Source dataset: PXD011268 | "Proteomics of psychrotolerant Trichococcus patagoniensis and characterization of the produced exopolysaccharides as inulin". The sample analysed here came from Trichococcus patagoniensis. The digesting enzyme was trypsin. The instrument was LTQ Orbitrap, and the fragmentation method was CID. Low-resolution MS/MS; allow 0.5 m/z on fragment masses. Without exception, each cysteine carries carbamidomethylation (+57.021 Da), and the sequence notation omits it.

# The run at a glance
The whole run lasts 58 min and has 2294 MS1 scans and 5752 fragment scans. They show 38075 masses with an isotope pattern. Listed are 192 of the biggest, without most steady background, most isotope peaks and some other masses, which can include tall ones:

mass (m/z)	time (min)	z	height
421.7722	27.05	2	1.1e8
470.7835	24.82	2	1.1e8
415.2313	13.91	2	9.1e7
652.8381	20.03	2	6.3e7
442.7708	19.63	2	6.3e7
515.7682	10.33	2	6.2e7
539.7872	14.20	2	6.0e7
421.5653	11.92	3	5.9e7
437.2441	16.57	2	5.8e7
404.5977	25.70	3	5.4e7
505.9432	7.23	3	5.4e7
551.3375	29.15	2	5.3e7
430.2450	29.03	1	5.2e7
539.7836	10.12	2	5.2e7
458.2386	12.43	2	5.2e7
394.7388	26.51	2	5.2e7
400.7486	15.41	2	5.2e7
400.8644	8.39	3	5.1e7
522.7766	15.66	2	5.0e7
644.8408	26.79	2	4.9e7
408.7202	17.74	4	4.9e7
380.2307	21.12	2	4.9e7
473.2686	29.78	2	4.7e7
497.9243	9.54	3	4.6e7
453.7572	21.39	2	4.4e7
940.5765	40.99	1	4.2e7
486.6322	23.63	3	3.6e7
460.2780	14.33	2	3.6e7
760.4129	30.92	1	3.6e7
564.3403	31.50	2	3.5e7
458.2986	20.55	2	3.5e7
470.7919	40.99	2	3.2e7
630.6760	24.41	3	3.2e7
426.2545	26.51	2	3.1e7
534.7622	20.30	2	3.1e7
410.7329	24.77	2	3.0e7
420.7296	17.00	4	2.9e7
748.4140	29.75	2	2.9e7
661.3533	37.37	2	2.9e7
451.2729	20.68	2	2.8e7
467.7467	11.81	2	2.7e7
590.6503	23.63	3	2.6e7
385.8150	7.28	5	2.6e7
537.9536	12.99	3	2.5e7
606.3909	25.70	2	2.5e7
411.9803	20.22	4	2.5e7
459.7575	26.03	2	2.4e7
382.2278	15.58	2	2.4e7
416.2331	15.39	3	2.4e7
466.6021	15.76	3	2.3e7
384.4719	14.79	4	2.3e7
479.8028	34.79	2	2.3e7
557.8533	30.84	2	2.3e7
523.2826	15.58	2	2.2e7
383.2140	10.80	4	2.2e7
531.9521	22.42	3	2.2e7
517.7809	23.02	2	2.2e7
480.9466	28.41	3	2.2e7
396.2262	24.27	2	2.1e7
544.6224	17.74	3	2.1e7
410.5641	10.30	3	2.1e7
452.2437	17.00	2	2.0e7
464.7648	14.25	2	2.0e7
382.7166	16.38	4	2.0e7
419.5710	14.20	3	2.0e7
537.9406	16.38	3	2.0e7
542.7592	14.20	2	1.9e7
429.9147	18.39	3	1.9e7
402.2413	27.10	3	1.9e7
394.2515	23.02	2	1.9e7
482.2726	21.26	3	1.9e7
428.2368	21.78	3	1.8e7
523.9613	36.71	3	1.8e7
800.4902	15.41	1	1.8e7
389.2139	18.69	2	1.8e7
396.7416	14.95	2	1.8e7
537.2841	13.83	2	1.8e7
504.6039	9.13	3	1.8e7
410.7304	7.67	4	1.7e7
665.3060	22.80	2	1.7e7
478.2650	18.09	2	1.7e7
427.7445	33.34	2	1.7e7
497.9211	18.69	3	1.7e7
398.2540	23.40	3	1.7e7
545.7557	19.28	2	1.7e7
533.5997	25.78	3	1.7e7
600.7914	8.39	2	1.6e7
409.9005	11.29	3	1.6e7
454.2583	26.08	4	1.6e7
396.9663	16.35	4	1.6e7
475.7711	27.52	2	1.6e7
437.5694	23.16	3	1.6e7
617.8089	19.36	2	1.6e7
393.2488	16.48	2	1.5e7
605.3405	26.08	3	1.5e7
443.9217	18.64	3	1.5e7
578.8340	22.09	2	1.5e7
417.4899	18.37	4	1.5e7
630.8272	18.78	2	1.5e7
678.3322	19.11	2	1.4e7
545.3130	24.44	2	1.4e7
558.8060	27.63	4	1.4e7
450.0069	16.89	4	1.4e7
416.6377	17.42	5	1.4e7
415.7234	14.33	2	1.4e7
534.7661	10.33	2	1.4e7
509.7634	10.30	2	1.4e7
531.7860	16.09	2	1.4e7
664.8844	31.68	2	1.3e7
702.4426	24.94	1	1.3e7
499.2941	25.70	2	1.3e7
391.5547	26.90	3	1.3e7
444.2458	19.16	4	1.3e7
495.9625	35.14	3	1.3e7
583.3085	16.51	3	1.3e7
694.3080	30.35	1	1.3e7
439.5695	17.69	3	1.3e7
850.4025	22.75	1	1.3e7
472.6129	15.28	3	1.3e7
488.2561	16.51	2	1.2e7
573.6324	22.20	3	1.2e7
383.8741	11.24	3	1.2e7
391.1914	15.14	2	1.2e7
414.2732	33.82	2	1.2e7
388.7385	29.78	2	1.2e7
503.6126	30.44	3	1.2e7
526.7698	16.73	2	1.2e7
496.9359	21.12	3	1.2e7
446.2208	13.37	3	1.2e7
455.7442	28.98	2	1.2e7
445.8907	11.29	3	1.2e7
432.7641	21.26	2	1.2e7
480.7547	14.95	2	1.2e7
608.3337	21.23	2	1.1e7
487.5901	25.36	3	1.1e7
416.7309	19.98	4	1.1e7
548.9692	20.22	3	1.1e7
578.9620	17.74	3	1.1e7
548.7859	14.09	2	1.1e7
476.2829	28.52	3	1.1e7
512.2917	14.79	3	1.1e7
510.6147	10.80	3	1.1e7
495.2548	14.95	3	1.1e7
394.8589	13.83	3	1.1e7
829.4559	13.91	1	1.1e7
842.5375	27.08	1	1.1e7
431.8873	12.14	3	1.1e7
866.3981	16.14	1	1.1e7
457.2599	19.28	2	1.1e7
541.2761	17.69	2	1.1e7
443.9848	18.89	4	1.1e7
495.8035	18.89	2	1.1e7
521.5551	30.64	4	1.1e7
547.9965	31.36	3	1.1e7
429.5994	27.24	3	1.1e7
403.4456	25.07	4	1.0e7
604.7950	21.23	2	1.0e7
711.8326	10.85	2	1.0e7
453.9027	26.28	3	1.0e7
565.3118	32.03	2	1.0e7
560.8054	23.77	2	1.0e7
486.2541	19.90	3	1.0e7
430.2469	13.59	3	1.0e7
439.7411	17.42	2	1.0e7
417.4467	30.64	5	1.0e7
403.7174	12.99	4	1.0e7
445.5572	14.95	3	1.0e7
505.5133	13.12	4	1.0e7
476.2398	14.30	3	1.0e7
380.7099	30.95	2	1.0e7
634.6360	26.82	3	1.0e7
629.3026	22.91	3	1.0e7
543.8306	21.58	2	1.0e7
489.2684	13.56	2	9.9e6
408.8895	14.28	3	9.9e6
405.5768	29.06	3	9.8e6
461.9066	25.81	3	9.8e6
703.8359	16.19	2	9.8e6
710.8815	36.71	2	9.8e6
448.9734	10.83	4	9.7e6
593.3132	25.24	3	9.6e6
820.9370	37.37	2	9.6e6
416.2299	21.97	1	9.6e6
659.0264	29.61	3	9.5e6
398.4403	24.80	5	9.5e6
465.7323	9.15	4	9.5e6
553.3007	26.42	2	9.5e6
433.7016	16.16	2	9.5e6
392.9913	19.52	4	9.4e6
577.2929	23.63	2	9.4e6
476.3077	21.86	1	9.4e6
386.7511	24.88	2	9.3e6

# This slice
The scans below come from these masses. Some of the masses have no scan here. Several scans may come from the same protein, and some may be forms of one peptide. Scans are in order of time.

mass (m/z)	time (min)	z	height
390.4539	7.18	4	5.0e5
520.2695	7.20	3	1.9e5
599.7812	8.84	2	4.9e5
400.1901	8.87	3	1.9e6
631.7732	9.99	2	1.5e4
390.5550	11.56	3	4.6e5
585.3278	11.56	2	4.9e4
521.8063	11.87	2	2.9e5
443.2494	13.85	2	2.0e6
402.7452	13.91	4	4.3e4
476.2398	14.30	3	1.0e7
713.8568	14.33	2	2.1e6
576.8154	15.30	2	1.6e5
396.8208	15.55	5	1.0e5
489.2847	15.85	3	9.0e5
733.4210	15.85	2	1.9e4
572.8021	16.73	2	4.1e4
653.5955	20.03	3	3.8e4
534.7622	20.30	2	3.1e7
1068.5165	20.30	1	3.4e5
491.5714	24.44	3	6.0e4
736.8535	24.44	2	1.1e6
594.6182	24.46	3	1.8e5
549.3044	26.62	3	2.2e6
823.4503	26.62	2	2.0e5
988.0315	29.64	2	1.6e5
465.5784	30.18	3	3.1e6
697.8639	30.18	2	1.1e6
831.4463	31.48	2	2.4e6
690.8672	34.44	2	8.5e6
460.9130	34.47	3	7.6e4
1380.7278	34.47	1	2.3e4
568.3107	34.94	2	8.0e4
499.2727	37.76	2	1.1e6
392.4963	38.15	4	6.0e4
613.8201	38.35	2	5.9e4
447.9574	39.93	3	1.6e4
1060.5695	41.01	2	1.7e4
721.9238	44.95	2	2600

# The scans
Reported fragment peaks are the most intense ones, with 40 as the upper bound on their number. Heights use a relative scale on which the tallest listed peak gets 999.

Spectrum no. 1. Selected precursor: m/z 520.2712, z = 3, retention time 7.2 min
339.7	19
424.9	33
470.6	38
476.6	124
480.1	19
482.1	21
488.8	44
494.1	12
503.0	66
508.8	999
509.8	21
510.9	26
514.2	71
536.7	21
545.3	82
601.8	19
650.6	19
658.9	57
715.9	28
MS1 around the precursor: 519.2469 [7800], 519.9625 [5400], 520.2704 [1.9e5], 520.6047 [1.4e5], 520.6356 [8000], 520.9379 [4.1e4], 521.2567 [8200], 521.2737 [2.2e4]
Top hit: QNNLIQRHHREN
P(correct): 99%
Also possible: nothing close
Peaks accounted for: 424.9 y6^2+; 488.8 y7^2+; 545.3 y8^2+; 658.9 y10^2+; 715.9 y11^2+; 503.0 b8^2+; 476.6 b11^3+

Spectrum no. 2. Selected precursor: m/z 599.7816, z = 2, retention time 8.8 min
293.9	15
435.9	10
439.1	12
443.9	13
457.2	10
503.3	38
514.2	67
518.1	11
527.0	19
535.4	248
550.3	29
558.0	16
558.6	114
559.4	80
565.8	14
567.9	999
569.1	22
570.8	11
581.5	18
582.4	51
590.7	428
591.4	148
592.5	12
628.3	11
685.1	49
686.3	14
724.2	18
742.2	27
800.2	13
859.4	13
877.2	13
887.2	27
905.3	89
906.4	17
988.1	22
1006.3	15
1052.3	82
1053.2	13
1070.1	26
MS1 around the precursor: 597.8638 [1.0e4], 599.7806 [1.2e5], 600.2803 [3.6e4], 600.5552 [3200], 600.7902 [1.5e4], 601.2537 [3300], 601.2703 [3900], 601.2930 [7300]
Top hit: ELRDNNYM[Oxidation]K
P(correct): 99%
Also possible: nothing close
Peaks accounted for: 685.1 y5; 535.4 y8^2+; 514.2 b4; 742.2 b6; 905.3 b7; 1052.3 b8; 887.2 b7-H2O; 590.7 precursor-H2O^2+; 591.4 precursor-NH3^2+; 686.3 y5 13C; 906.4 b7 13C; 1053.2 b8 13C

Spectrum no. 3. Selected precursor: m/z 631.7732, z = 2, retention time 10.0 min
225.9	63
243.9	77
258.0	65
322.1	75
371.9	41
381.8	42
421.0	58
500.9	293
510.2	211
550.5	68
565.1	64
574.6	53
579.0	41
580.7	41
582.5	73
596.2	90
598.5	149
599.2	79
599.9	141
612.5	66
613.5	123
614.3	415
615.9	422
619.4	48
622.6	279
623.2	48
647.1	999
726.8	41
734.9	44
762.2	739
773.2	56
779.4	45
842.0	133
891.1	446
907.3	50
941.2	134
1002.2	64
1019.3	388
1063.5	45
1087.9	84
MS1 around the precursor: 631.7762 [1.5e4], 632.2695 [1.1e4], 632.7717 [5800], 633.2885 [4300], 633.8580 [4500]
Top hit: DQQEDPEVM[Oxidation]R
P(correct): 99%
Also possible: nothing close
Peaks accounted for: 322.1 y2; 421.0 y3; 647.1 y5; 762.2 y6; 891.1 y7; 1019.3 y8; 510.2 y8^2+; 243.9 b2; 371.9 b3; 500.9 b4; 615.9 b5; 842.0 b7; 941.2 b8; 1002.2 y8-NH3; 225.9 b2-H2O; 599.2 b5-NH3; 622.6 precursor-H2O^2+

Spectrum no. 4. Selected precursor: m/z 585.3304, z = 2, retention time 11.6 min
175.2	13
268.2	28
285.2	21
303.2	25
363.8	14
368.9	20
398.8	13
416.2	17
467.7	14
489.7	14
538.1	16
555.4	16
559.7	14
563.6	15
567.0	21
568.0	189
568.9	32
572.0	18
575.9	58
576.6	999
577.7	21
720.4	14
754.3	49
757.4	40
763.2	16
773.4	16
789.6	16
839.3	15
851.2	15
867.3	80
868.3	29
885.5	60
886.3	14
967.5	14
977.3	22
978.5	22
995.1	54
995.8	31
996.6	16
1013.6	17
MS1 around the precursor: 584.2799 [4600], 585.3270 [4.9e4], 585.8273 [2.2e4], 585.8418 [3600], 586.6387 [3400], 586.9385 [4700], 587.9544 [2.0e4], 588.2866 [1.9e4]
Top hit: QRQNNLIQR
P(correct): 98%
Also possible: nothing close
Peaks accounted for: 303.2 y2; 757.4 y6; 885.5 y7; 754.3 b6; 867.3 b7; 268.2 b2-NH3; 978.5 b8-NH3; 576.6 precursor-H2O^2+; 868.3 b7 13C; 886.3 y7 13C

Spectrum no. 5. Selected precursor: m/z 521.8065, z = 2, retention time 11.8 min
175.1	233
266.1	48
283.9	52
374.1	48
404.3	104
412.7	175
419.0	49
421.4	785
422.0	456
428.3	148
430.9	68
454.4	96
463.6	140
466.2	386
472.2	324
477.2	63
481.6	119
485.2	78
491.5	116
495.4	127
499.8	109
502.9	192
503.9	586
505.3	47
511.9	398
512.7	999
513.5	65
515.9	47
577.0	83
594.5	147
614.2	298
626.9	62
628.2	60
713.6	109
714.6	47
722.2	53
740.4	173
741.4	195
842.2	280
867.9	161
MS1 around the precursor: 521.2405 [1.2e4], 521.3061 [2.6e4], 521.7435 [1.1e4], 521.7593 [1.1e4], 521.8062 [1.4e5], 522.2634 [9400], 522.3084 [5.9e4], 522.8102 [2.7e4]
Top hit: VTTFKYKR
P(correct): 99%
Also possible: nothing close
Peaks accounted for: 175.1 y1; 466.2 y3; 594.5 y4; 741.4 y5; 842.2 y6; 422.0 y6^2+; 472.2 y7^2+; 740.4 b6; 722.2 b6-H2O; 512.7 precursor-H2O^2+

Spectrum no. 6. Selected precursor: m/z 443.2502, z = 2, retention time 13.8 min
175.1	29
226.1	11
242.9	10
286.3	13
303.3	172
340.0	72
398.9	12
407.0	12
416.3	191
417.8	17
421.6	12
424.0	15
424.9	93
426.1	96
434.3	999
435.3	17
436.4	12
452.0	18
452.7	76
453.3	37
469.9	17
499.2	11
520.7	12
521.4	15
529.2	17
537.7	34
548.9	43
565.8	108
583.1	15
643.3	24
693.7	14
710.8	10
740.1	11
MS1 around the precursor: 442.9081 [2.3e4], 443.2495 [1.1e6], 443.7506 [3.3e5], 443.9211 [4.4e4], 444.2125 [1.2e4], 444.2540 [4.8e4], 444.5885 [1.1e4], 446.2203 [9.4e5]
Top hit: QNNLIQR
P(correct): 99%
Also possible: nothing close
Peaks accounted for: 175.1 y1; 303.3 y2; 416.3 y3; 643.3 y5; 340.0 b3-NH3; 453.3 b4-NH3; 434.3 precursor-H2O^2+

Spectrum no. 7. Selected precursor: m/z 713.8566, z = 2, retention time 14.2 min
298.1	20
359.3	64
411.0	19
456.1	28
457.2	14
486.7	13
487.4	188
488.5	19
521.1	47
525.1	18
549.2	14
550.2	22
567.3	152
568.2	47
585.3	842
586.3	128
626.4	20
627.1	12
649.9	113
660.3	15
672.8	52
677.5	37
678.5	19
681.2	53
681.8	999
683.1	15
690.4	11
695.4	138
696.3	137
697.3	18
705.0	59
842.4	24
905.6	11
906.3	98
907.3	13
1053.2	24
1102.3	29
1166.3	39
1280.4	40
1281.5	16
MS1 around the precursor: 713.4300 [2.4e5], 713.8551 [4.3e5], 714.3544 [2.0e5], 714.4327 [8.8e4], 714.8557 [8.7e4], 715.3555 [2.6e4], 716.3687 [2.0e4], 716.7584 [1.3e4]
Top hit: SRLVSM[Oxidation]TDM[Oxidation]LNK
P(correct): 90%
Also possible: nothing close
Peaks accounted for: 521.1 y4; 456.1 b4; 906.3 b8; 1280.4 b11; 525.1 b5-H2O; 907.3 b8 13C; 1281.5 b11 13C

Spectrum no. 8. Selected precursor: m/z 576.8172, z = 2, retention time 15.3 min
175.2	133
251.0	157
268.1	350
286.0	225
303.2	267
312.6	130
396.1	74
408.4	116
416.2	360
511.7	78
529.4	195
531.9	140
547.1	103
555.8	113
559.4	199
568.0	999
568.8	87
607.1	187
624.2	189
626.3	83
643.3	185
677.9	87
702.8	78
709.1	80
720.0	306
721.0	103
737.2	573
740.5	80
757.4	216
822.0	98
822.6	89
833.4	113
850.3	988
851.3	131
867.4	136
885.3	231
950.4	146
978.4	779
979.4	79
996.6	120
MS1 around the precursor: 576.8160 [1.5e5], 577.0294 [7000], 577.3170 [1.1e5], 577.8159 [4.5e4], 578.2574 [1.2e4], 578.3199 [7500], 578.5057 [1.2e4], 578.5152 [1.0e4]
Against scan 4, the neutral mass is about 17.03 Da lighter. Shared peaks include that scan's y2, y6 and y7. Shifted by that mass: that scan's b6 to 737.2, b7 to 850.3.
Top hit: [Gln->pyro-Glu]-QRQNNLIQR
P(correct): 99%
Also possible: nothing close
Peaks accounted for: 175.2 y1; 303.2 y2; 416.2 y3; 529.4 y4; 643.3 y5; 757.4 y6; 885.3 y7; 268.1 b2; 396.1 b3; 624.2 b5; 312.6 b5^2+; 737.2 b6; 850.3 b7; 978.4 b8; 286.0 y2-NH3; 626.3 y5-NH3; 740.5 y6-NH3; 251.0 b2-NH3; 607.1 b5-NH3; 833.4 b7-NH3; 950.4 a8; 568.0 precursor-H2O^2+; 851.3 b7 13C; 979.4 b8 13C

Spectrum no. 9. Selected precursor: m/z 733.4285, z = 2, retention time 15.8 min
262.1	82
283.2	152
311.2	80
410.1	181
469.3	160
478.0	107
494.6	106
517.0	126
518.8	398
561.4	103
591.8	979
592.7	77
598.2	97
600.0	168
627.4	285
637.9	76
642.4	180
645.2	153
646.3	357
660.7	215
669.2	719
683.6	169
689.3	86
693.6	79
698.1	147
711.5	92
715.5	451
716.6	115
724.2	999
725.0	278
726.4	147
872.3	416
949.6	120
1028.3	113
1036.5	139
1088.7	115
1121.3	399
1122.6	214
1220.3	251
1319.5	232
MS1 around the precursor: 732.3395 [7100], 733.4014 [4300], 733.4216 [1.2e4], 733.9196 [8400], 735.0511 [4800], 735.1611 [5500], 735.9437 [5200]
Top hit: [Gln->pyro-Glu]-QATPGGVVKKGDVVK
P(correct): 99%
Also possible: nothing close
Peaks accounted for: 517.0 y5; 645.2 y6; 872.3 y8; 1028.3 y10; 591.8 y12^2+; 642.4 y13^2+; 1121.3 b12; 1220.3 b13; 1319.5 b14; 478.0 b6-NH3; 410.1 a5; 724.2 precursor-H2O^2+

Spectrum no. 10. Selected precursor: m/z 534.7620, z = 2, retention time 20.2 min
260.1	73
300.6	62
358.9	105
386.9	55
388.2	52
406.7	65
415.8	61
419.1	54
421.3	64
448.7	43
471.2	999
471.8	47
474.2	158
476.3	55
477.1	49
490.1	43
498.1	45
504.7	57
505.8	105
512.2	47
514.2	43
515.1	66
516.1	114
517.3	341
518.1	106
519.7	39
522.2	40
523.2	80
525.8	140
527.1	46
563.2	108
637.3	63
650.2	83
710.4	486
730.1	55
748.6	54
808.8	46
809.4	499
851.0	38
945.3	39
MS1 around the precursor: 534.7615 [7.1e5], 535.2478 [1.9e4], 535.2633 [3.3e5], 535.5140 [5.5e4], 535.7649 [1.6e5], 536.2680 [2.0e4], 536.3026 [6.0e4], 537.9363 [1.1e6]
Top hit: MQVFGSSNKA
P(correct): 99%
Also possible: nothing close
Peaks accounted for: 419.1 y4; 710.4 y7; 809.4 y8; 260.1 b2; 358.9 b3; 650.2 b6; 563.2 y6 or b5; 525.8 precursor-H2O^2+

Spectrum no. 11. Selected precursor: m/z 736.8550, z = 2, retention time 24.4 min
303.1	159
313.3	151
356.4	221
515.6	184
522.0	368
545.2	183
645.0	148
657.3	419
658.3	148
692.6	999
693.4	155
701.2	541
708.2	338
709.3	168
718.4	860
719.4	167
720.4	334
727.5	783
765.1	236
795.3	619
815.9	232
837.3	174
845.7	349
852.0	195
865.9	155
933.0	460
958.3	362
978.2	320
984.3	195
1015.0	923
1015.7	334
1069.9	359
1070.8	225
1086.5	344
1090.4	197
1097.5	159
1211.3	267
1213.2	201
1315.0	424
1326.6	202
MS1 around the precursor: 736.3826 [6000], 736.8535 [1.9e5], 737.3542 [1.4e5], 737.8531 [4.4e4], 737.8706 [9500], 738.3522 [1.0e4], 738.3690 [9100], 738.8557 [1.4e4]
Top hit: SAIDAGYSSVM[Oxidation]IDK
P(correct): 99%
Also possible: nothing close
Peaks accounted for: 522.0 y4; 708.2 y6; 795.3 y7; 958.3 y8; 1086.5 y10; 765.1 b8; 1211.3 b12; 1326.6 b13; 727.5 precursor-H2O^2+; 709.3 y6 13C

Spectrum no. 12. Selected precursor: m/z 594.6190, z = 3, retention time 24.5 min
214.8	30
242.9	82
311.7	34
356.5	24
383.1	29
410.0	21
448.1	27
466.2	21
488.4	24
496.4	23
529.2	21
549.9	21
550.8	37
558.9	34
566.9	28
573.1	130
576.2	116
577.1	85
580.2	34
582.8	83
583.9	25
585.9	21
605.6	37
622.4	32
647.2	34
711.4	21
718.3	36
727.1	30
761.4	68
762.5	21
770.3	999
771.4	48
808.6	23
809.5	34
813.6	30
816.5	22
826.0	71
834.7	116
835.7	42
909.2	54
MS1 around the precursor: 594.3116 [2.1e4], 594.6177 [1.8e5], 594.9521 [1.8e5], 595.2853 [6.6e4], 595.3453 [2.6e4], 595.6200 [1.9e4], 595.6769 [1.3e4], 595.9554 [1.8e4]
Top hit: LESENHYFDNTIATK
P(correct): 99%
Also possible: nothing close
Peaks accounted for: 647.2 y6; 909.2 y8; 770.3 y13^2+; 834.7 y14^2+; 242.9 b2; 573.1 b5

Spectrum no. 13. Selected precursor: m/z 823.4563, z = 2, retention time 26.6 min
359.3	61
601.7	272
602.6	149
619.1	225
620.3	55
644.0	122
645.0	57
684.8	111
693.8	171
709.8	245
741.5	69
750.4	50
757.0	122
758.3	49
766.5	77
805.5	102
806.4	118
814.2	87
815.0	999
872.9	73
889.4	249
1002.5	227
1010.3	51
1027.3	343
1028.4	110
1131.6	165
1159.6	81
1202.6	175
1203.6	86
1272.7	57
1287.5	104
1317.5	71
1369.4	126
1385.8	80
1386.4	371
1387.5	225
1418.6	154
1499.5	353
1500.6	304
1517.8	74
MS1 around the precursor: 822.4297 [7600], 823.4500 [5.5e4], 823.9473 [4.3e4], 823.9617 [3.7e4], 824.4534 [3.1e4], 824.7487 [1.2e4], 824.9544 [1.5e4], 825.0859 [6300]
Top hit: NLTDAEINRPYVIK
P(correct): 99%
Also possible: nothing close
Peaks accounted for: 359.3 y3; 619.1 y5; 889.4 y7; 1002.5 y8; 1131.6 y9; 1202.6 y10; 601.7 y10^2+; 1317.5 y11; 1418.6 y12; 709.8 y12^2+; 766.5 y13^2+; 644.0 b6; 1027.3 b9; 1287.5 b11; 1386.4 b12; 693.8 b12^2+; 1499.5 b13; 750.4 b13^2+; 758.3 y6-NH3; 1010.3 b9-NH3; 1369.4 b12-NH3; 814.2 precursor-H2O^2+; 645.0 b6 13C; 1028.4 b9 13C; 1203.6 y10 13C; 1387.5 b12 13C; 1500.6 b13 13C

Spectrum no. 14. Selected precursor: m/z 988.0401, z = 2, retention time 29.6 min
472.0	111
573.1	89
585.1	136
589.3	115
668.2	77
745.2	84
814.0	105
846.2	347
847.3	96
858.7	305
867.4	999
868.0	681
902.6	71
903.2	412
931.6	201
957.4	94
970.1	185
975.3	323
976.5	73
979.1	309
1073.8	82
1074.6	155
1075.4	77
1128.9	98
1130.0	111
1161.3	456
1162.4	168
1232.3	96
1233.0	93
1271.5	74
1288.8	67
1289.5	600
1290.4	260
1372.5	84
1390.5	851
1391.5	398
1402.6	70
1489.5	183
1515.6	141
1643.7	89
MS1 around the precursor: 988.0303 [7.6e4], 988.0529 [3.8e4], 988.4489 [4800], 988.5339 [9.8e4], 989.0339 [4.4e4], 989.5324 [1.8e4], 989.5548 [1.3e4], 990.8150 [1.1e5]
Top hit: IGAPFVTGASVEGTVEKQGK
P(correct): 99%
Also possible: nothing close
Peaks accounted for: 589.3 y5; 846.2 y8; 975.3 y9; 1074.6 y10; 1161.3 y11; 1232.3 y12; 1289.5 y13; 1390.5 y14; 1489.5 y15; 745.2 y15^2+; 867.4 y17^2+; 903.2 y18^2+; 931.6 y19^2+; 585.1 b6; 814.0 b9; 1515.6 b16; 1643.7 b17; 957.4 y9-H2O; 1271.5 y13-H2O; 1372.5 y14-H2O; 668.2 b7-H2O; 979.1 precursor-H2O^2+; 847.3 y8 13C; 976.5 y9 13C; 1075.4 y10 13C; 1162.4 y11 13C; 1290.4 y13 13C; 1391.5 y14 13C

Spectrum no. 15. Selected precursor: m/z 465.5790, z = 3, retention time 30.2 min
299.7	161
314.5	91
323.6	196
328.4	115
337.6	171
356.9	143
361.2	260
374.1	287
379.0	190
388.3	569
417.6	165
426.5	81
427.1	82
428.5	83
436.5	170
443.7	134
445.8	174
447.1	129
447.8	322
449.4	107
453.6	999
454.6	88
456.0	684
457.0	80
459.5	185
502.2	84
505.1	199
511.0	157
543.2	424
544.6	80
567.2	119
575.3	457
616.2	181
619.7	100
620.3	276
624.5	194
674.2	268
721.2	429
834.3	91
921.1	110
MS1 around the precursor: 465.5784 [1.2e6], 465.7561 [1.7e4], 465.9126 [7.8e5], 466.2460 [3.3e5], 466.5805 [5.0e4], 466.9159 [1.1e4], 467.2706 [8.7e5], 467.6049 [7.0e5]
Top hit: SRLVSMTDMLNK
P(correct): 99%
Also possible: nothing close
Peaks accounted for: 374.1 y3; 505.1 y4; 620.3 y5; 721.2 y6; 361.2 y6^2+; 427.1 y7^2+; 456.0 b4; 543.2 b5; 674.2 b6; 337.6 b6^2+; 388.3 b7^2+; 445.8 b8^2+; 834.3 y7-H2O; 502.2 b9-H2O^2+; 459.5 precursor-H2O^3+; 457.0 b4 13C

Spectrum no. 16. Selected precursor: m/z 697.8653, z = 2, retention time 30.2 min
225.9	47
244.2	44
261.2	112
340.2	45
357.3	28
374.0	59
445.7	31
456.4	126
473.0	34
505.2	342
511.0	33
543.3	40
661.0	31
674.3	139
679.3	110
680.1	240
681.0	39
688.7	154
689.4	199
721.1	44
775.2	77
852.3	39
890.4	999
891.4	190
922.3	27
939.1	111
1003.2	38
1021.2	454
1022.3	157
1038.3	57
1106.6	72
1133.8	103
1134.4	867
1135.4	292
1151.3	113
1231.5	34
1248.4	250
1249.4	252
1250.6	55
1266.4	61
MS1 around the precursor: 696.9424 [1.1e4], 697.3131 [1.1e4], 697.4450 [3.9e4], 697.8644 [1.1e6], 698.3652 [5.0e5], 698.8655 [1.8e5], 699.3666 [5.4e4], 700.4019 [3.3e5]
Same neutral mass as scan 15, in a different charge state and at about the same time. Recurring here: that scan's b4, b5, b6, b8^2+, y3, y4 and y6.
Top hit: SRLVSMTDMLNK
P(correct): 99%
Also possible: nothing close
Peaks accounted for: 261.2 y2; 374.0 y3; 505.2 y4; 721.1 y6; 852.3 y7; 939.1 y8; 1038.3 y9; 1151.3 y10; 357.3 b3; 456.4 b4; 543.3 b5; 674.3 b6; 775.2 b7; 890.4 b8; 445.7 b8^2+; 1021.2 b9; 1134.4 b10; 1248.4 b11; 922.3 y8-NH3; 225.9 b2-H2O; 340.2 b3-NH3; 1003.2 b9-H2O; 1231.5 b11-NH3; 688.7 precursor-H2O^2+; 891.4 b8 13C; 1022.3 b9 13C; 1135.4 b10 13C

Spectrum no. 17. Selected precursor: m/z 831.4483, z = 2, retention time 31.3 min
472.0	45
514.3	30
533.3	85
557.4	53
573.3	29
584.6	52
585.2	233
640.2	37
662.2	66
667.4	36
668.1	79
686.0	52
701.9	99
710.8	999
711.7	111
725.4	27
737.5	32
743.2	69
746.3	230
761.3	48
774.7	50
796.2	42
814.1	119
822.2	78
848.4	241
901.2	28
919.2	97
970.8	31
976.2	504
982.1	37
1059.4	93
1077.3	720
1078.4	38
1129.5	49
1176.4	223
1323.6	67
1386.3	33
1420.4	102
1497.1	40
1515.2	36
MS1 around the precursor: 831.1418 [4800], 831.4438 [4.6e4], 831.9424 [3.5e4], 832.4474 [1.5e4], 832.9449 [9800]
Relative to scan 14, this peptide measures about 313.18 Da lighter. The peaks in common include that scan's b6 and b9. Shifted by that mass: scan 14's y8 to 533.3 (y5 here), y9 to 662.2 (y6 here), y10 to 761.3 (y7 here), y11 to 848.4 (y8 here), y12 to 919.2 (y9 here).
Top hit: IGAPFVTGASVEGTVEK
P(correct): 99%
Also possible: nothing close
Peaks accounted for: 533.3 y5; 662.2 y6; 761.3 y7; 848.4 y8; 919.2 y9; 976.2 y10; 1077.3 y11; 1176.4 y12; 1323.6 y13; 1420.4 y14; 710.8 y14^2+; 746.3 y15^2+; 774.7 y16^2+; 585.2 b6; 814.1 b9; 1129.5 b12; 1059.4 y11-H2O; 701.9 y14-H2O^2+; 668.1 b7-H2O; 725.4 b8-H2O; 796.2 b9-H2O; 822.2 precursor-H2O^2+; 1078.4 y11 13C

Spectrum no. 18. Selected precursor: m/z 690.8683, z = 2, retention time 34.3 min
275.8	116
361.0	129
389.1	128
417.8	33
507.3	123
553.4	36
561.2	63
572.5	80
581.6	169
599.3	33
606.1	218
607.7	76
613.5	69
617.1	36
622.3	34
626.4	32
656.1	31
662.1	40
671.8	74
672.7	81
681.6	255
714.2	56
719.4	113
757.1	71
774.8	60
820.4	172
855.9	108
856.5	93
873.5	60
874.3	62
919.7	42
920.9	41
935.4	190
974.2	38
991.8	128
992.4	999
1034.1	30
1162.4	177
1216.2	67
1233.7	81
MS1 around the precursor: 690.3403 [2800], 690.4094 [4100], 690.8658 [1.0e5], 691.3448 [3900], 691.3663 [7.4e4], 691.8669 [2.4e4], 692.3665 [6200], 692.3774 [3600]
Top hit: FAGIGDTIVCTVK
P(correct): 99%
Also possible: nothing close
Peaks accounted for: 507.3 y4; 606.1 y5; 719.4 y6; 820.4 y7; 935.4 y8; 992.4 y9; 553.4 y10^2+; 1162.4 y11; 581.6 y11^2+; 1233.7 y12; 275.8 b3; 389.1 b4; 561.2 b6; 662.1 b7; 874.3 b9; 757.1 b8-H2O; 856.5 b9-H2O; 361.0 a4; 681.6 precursor-H2O^2+

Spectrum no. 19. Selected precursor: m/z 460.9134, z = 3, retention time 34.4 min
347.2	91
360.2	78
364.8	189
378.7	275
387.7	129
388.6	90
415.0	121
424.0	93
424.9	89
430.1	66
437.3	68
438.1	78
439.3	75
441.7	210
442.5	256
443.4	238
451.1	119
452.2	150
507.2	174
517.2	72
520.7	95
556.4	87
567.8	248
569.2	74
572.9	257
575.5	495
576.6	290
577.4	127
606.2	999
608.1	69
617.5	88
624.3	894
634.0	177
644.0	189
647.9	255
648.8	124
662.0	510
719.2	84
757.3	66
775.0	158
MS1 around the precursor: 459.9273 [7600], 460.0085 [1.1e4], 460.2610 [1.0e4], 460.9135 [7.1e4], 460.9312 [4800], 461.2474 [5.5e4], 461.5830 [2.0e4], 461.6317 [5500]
The same neutral mass as scan 18, in a different charge state and at about the same time. Shared peaks include scan 18's b7, y4, y5 and y6.
Top hit: FAGIGDTIVCTVK
P(correct): 90%
Also possible: nothing close
Peaks accounted for: 347.2 y3; 507.2 y4; 606.2 y5; 719.2 y6; 360.2 y6^2+; 662.0 b7; 608.1 y12-H2O^2+; 757.3 b8-H2O; 617.5 y12^2+ or b12^2+

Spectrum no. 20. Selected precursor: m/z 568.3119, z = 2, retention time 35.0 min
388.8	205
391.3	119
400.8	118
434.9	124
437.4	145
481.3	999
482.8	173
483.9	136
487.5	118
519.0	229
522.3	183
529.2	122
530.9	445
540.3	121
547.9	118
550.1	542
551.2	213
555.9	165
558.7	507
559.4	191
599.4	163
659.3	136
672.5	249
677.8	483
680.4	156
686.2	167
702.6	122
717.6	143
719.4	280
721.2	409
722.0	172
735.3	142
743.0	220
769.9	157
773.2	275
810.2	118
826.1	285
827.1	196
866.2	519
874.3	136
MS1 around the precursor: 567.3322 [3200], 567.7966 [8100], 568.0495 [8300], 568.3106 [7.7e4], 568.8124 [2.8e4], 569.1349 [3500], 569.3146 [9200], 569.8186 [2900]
Top hit: GVLFDQLTSR
P(correct): 70%
Also possible: VYKTEDPRK (prob. 5%); something else (prob. 25%)
More than one sequence is compatible with the scan.
Peaks accounted for (top candidate): 866.2 y7; 773.2 b7; 874.3 b8

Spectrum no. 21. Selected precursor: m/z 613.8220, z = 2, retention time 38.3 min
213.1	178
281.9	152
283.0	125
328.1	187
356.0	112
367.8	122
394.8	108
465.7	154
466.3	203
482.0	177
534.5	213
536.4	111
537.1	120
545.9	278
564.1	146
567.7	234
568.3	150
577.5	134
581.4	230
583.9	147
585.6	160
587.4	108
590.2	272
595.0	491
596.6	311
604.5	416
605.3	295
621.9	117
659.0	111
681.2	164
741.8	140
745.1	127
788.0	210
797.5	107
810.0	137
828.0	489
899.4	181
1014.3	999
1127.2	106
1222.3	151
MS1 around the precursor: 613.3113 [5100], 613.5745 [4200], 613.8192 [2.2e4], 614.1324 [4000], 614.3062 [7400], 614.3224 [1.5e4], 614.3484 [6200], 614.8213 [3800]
Top hit: VLDAFLEEYK
P(correct): 99%
Also possible: nothing close
Peaks accounted for: 568.3 y4; 681.2 y5; 828.0 y6; 1014.3 y8; 1127.2 y9; 564.1 y9^2+; 213.1 b2; 328.1 b3; 899.4 y7 or b8-H2O; 604.5 precursor-H2O^2+

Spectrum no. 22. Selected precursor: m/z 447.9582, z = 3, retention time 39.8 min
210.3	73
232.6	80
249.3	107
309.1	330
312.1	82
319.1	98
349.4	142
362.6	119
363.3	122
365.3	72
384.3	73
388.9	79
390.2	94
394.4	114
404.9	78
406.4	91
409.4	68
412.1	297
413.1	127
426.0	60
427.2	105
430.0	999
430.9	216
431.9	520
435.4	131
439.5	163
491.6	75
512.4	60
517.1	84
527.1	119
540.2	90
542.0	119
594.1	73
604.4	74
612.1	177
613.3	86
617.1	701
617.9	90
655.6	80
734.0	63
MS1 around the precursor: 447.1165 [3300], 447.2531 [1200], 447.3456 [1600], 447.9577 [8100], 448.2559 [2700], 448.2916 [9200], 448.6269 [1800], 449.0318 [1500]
Top hit: IKGLISIPM[Oxidation]IIK
P(correct): 60%
Also possible: something else (prob. 40%)
Peaks accounted for: 617.1 y5; 309.1 y5^2+; 409.4 y7^2+; 412.1 b4; 612.1 b6; 363.3 b7^2+; 542.0 b10^2+ or y10-H2O^2+; 617.9 y5 13C

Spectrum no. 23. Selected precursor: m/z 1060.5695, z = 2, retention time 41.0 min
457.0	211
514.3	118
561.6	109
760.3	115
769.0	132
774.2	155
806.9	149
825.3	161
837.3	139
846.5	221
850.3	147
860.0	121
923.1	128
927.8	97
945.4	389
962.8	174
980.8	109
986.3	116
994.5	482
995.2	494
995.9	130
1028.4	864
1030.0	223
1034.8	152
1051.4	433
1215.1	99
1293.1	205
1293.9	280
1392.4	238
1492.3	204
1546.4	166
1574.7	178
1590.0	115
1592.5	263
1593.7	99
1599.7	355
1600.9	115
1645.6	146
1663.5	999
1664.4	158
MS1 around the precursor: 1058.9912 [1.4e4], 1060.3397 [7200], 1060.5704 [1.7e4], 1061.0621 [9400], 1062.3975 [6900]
Top hit: ELRDNNYM[Oxidation]KIVSLAPEVL
P(correct): 99%
Also possible: nothing close
Peaks accounted for: 457.0 y4; 1492.3 y13; 995.9 y17^2+; 1392.4 b11; 1592.5 b13; 1663.5 b14; 945.4 b16^2+; 994.5 b17^2+; 1645.6 b14-H2O; 1051.4 precursor-H2O^2+; 1593.7 b13 13C; 1664.4 b14 13C

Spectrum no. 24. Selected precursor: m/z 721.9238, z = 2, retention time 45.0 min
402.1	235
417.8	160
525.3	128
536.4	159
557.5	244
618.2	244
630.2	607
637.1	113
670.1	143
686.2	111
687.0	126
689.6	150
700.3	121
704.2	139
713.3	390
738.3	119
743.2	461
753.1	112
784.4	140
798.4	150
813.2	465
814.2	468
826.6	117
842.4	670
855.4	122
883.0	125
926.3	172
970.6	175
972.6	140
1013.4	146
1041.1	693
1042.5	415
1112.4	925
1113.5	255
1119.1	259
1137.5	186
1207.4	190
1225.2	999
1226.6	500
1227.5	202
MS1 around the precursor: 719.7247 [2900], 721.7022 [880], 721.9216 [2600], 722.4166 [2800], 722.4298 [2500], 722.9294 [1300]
Top hit: [Gln->pyro-Glu]-QPYTKVIIDAIKA
P(correct): 99%
Also possible: nothing close
Peaks accounted for: 402.1 y4; 630.2 y6; 743.2 y7; 842.4 y8; 970.6 y9; 536.4 y10^2+; 618.2 y11^2+; 700.3 b6; 813.2 b7; 926.3 b8; 1112.4 b10; 1207.4 b11-H2O; 1013.4 a9; 1113.5 b10 13C

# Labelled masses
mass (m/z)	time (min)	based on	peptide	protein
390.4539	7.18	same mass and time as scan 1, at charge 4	QNNLIQRHHREN	FeoA-like protein (A0A2T5IQ12)
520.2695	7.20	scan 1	QNNLIQRHHREN	FeoA-like protein (A0A2T5IQ12)
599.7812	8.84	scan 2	ELRDNNYM[Oxidation]K	rplN
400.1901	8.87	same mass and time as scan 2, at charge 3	ELRDNNYM[Oxidation]K	rplN
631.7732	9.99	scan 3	DQQEDPEVM[Oxidation]R	7, 8-dihydropterin-6-yl-methyl-4-(Beta-D-ribofuranosyl)aminobenzene 5'-phosphate synthase (A0A2T5IL12)
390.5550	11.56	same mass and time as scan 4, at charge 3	QRQNNLIQR	FeoA-like protein (A0A2T5IQ12)
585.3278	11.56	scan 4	QRQNNLIQR	FeoA-like protein (A0A2T5IQ12)
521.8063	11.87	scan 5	VTTFKYKR	rplU
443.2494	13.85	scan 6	QNNLIQR	FeoA-like protein (A0A2T5IQ12)
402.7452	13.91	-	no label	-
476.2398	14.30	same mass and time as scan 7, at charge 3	SRLVSM[Oxidation]TDM[Oxidation]LNK	Fructose-bisphosphate aldolase (A0A2T5IF45)
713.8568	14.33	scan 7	SRLVSM[Oxidation]TDM[Oxidation]LNK	Fructose-bisphosphate aldolase (A0A2T5IF45)
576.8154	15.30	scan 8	[Gln->pyro-Glu]-QRQNNLIQR	FeoA-like protein (A0A2T5IQ12)
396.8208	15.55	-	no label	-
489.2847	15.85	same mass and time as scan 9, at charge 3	[Gln->pyro-Glu]-QATPGGVVKKGDVVK	rplN
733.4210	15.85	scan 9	[Gln->pyro-Glu]-QATPGGVVKKGDVVK	rplN
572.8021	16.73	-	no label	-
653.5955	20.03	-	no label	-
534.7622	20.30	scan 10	MQVFGSSNKA	Fructose-bisphosphate aldolase (A0A2T5IF45)
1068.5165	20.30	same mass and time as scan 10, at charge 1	MQVFGSSNKA	Fructose-bisphosphate aldolase (A0A2T5IF45)
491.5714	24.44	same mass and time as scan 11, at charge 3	SAIDAGYSSVM[Oxidation]IDK	Fructose-bisphosphate aldolase (A0A2T5IF45)
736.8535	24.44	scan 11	SAIDAGYSSVM[Oxidation]IDK	Fructose-bisphosphate aldolase (A0A2T5IF45)
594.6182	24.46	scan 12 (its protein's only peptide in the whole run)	LESENHYFDNTIATK	atpH (rests on one peptide)
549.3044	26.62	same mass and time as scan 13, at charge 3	NLTDAEINRPYVIK	FeoA-like protein (A0A2T5IQ12)
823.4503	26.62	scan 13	NLTDAEINRPYVIK	FeoA-like protein (A0A2T5IQ12)
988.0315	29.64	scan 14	IGAPFVTGASVEGTVEKQGK	rplU
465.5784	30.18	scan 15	SRLVSMTDMLNK	Fructose-bisphosphate aldolase (A0A2T5IF45)
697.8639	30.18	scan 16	SRLVSMTDMLNK	Fructose-bisphosphate aldolase (A0A2T5IF45)
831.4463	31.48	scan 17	IGAPFVTGASVEGTVEK	rplU
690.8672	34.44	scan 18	FAGIGDTIVCTVK	rplN
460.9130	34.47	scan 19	FAGIGDTIVCTVK	rplN
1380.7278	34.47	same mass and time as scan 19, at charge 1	FAGIGDTIVCTVK	rplN
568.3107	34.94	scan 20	GVLFDQLTSR (uncertain)	azoR, if the peptide is right
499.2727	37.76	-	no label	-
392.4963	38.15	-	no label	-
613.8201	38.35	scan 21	VLDAFLEEYK	azoR
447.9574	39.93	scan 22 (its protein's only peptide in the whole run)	IKGLISIPM[Oxidation]IIK (uncertain)	CBS domain protein (A0A2T5IKK1), if the peptide is right (rests on one peptide)
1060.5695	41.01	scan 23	ELRDNNYM[Oxidation]KIVSLAPEVL	rplN
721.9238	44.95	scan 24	[Gln->pyro-Glu]-QPYTKVIIDAIKA	rplU

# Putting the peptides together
- Scans 1, 4, 6, 8 and 13: 4 peptides of FeoA-like protein (C8U37_10217, A0A2T5IQ12). These scans cover residues 26-39 and 124-137 of its 137 residues.
- Scans 2, 9, 18, 19 and 23: 4 peptides of Large ribosomal subunit protein uL14 (rplN, A0A2T5IP84). These scans cover residues 32-59 and 105-122 of its 122 residues.
- Scans 5, 14, 17 and 24: 4 peptides of Large ribosomal subunit protein bL21 (rplU, A0A2T5IR67). These scans cover residues 48-67, 71-78 and 90-102 of its 102 residues.
- Scans 7, 10, 11, 15 and 16: 3 peptides of Fructose-bisphosphate aldolase (C8U37_11733, A0A2T5IF45). These scans cover residues 2-13, 96-109 and 276-285 of its 285 residues.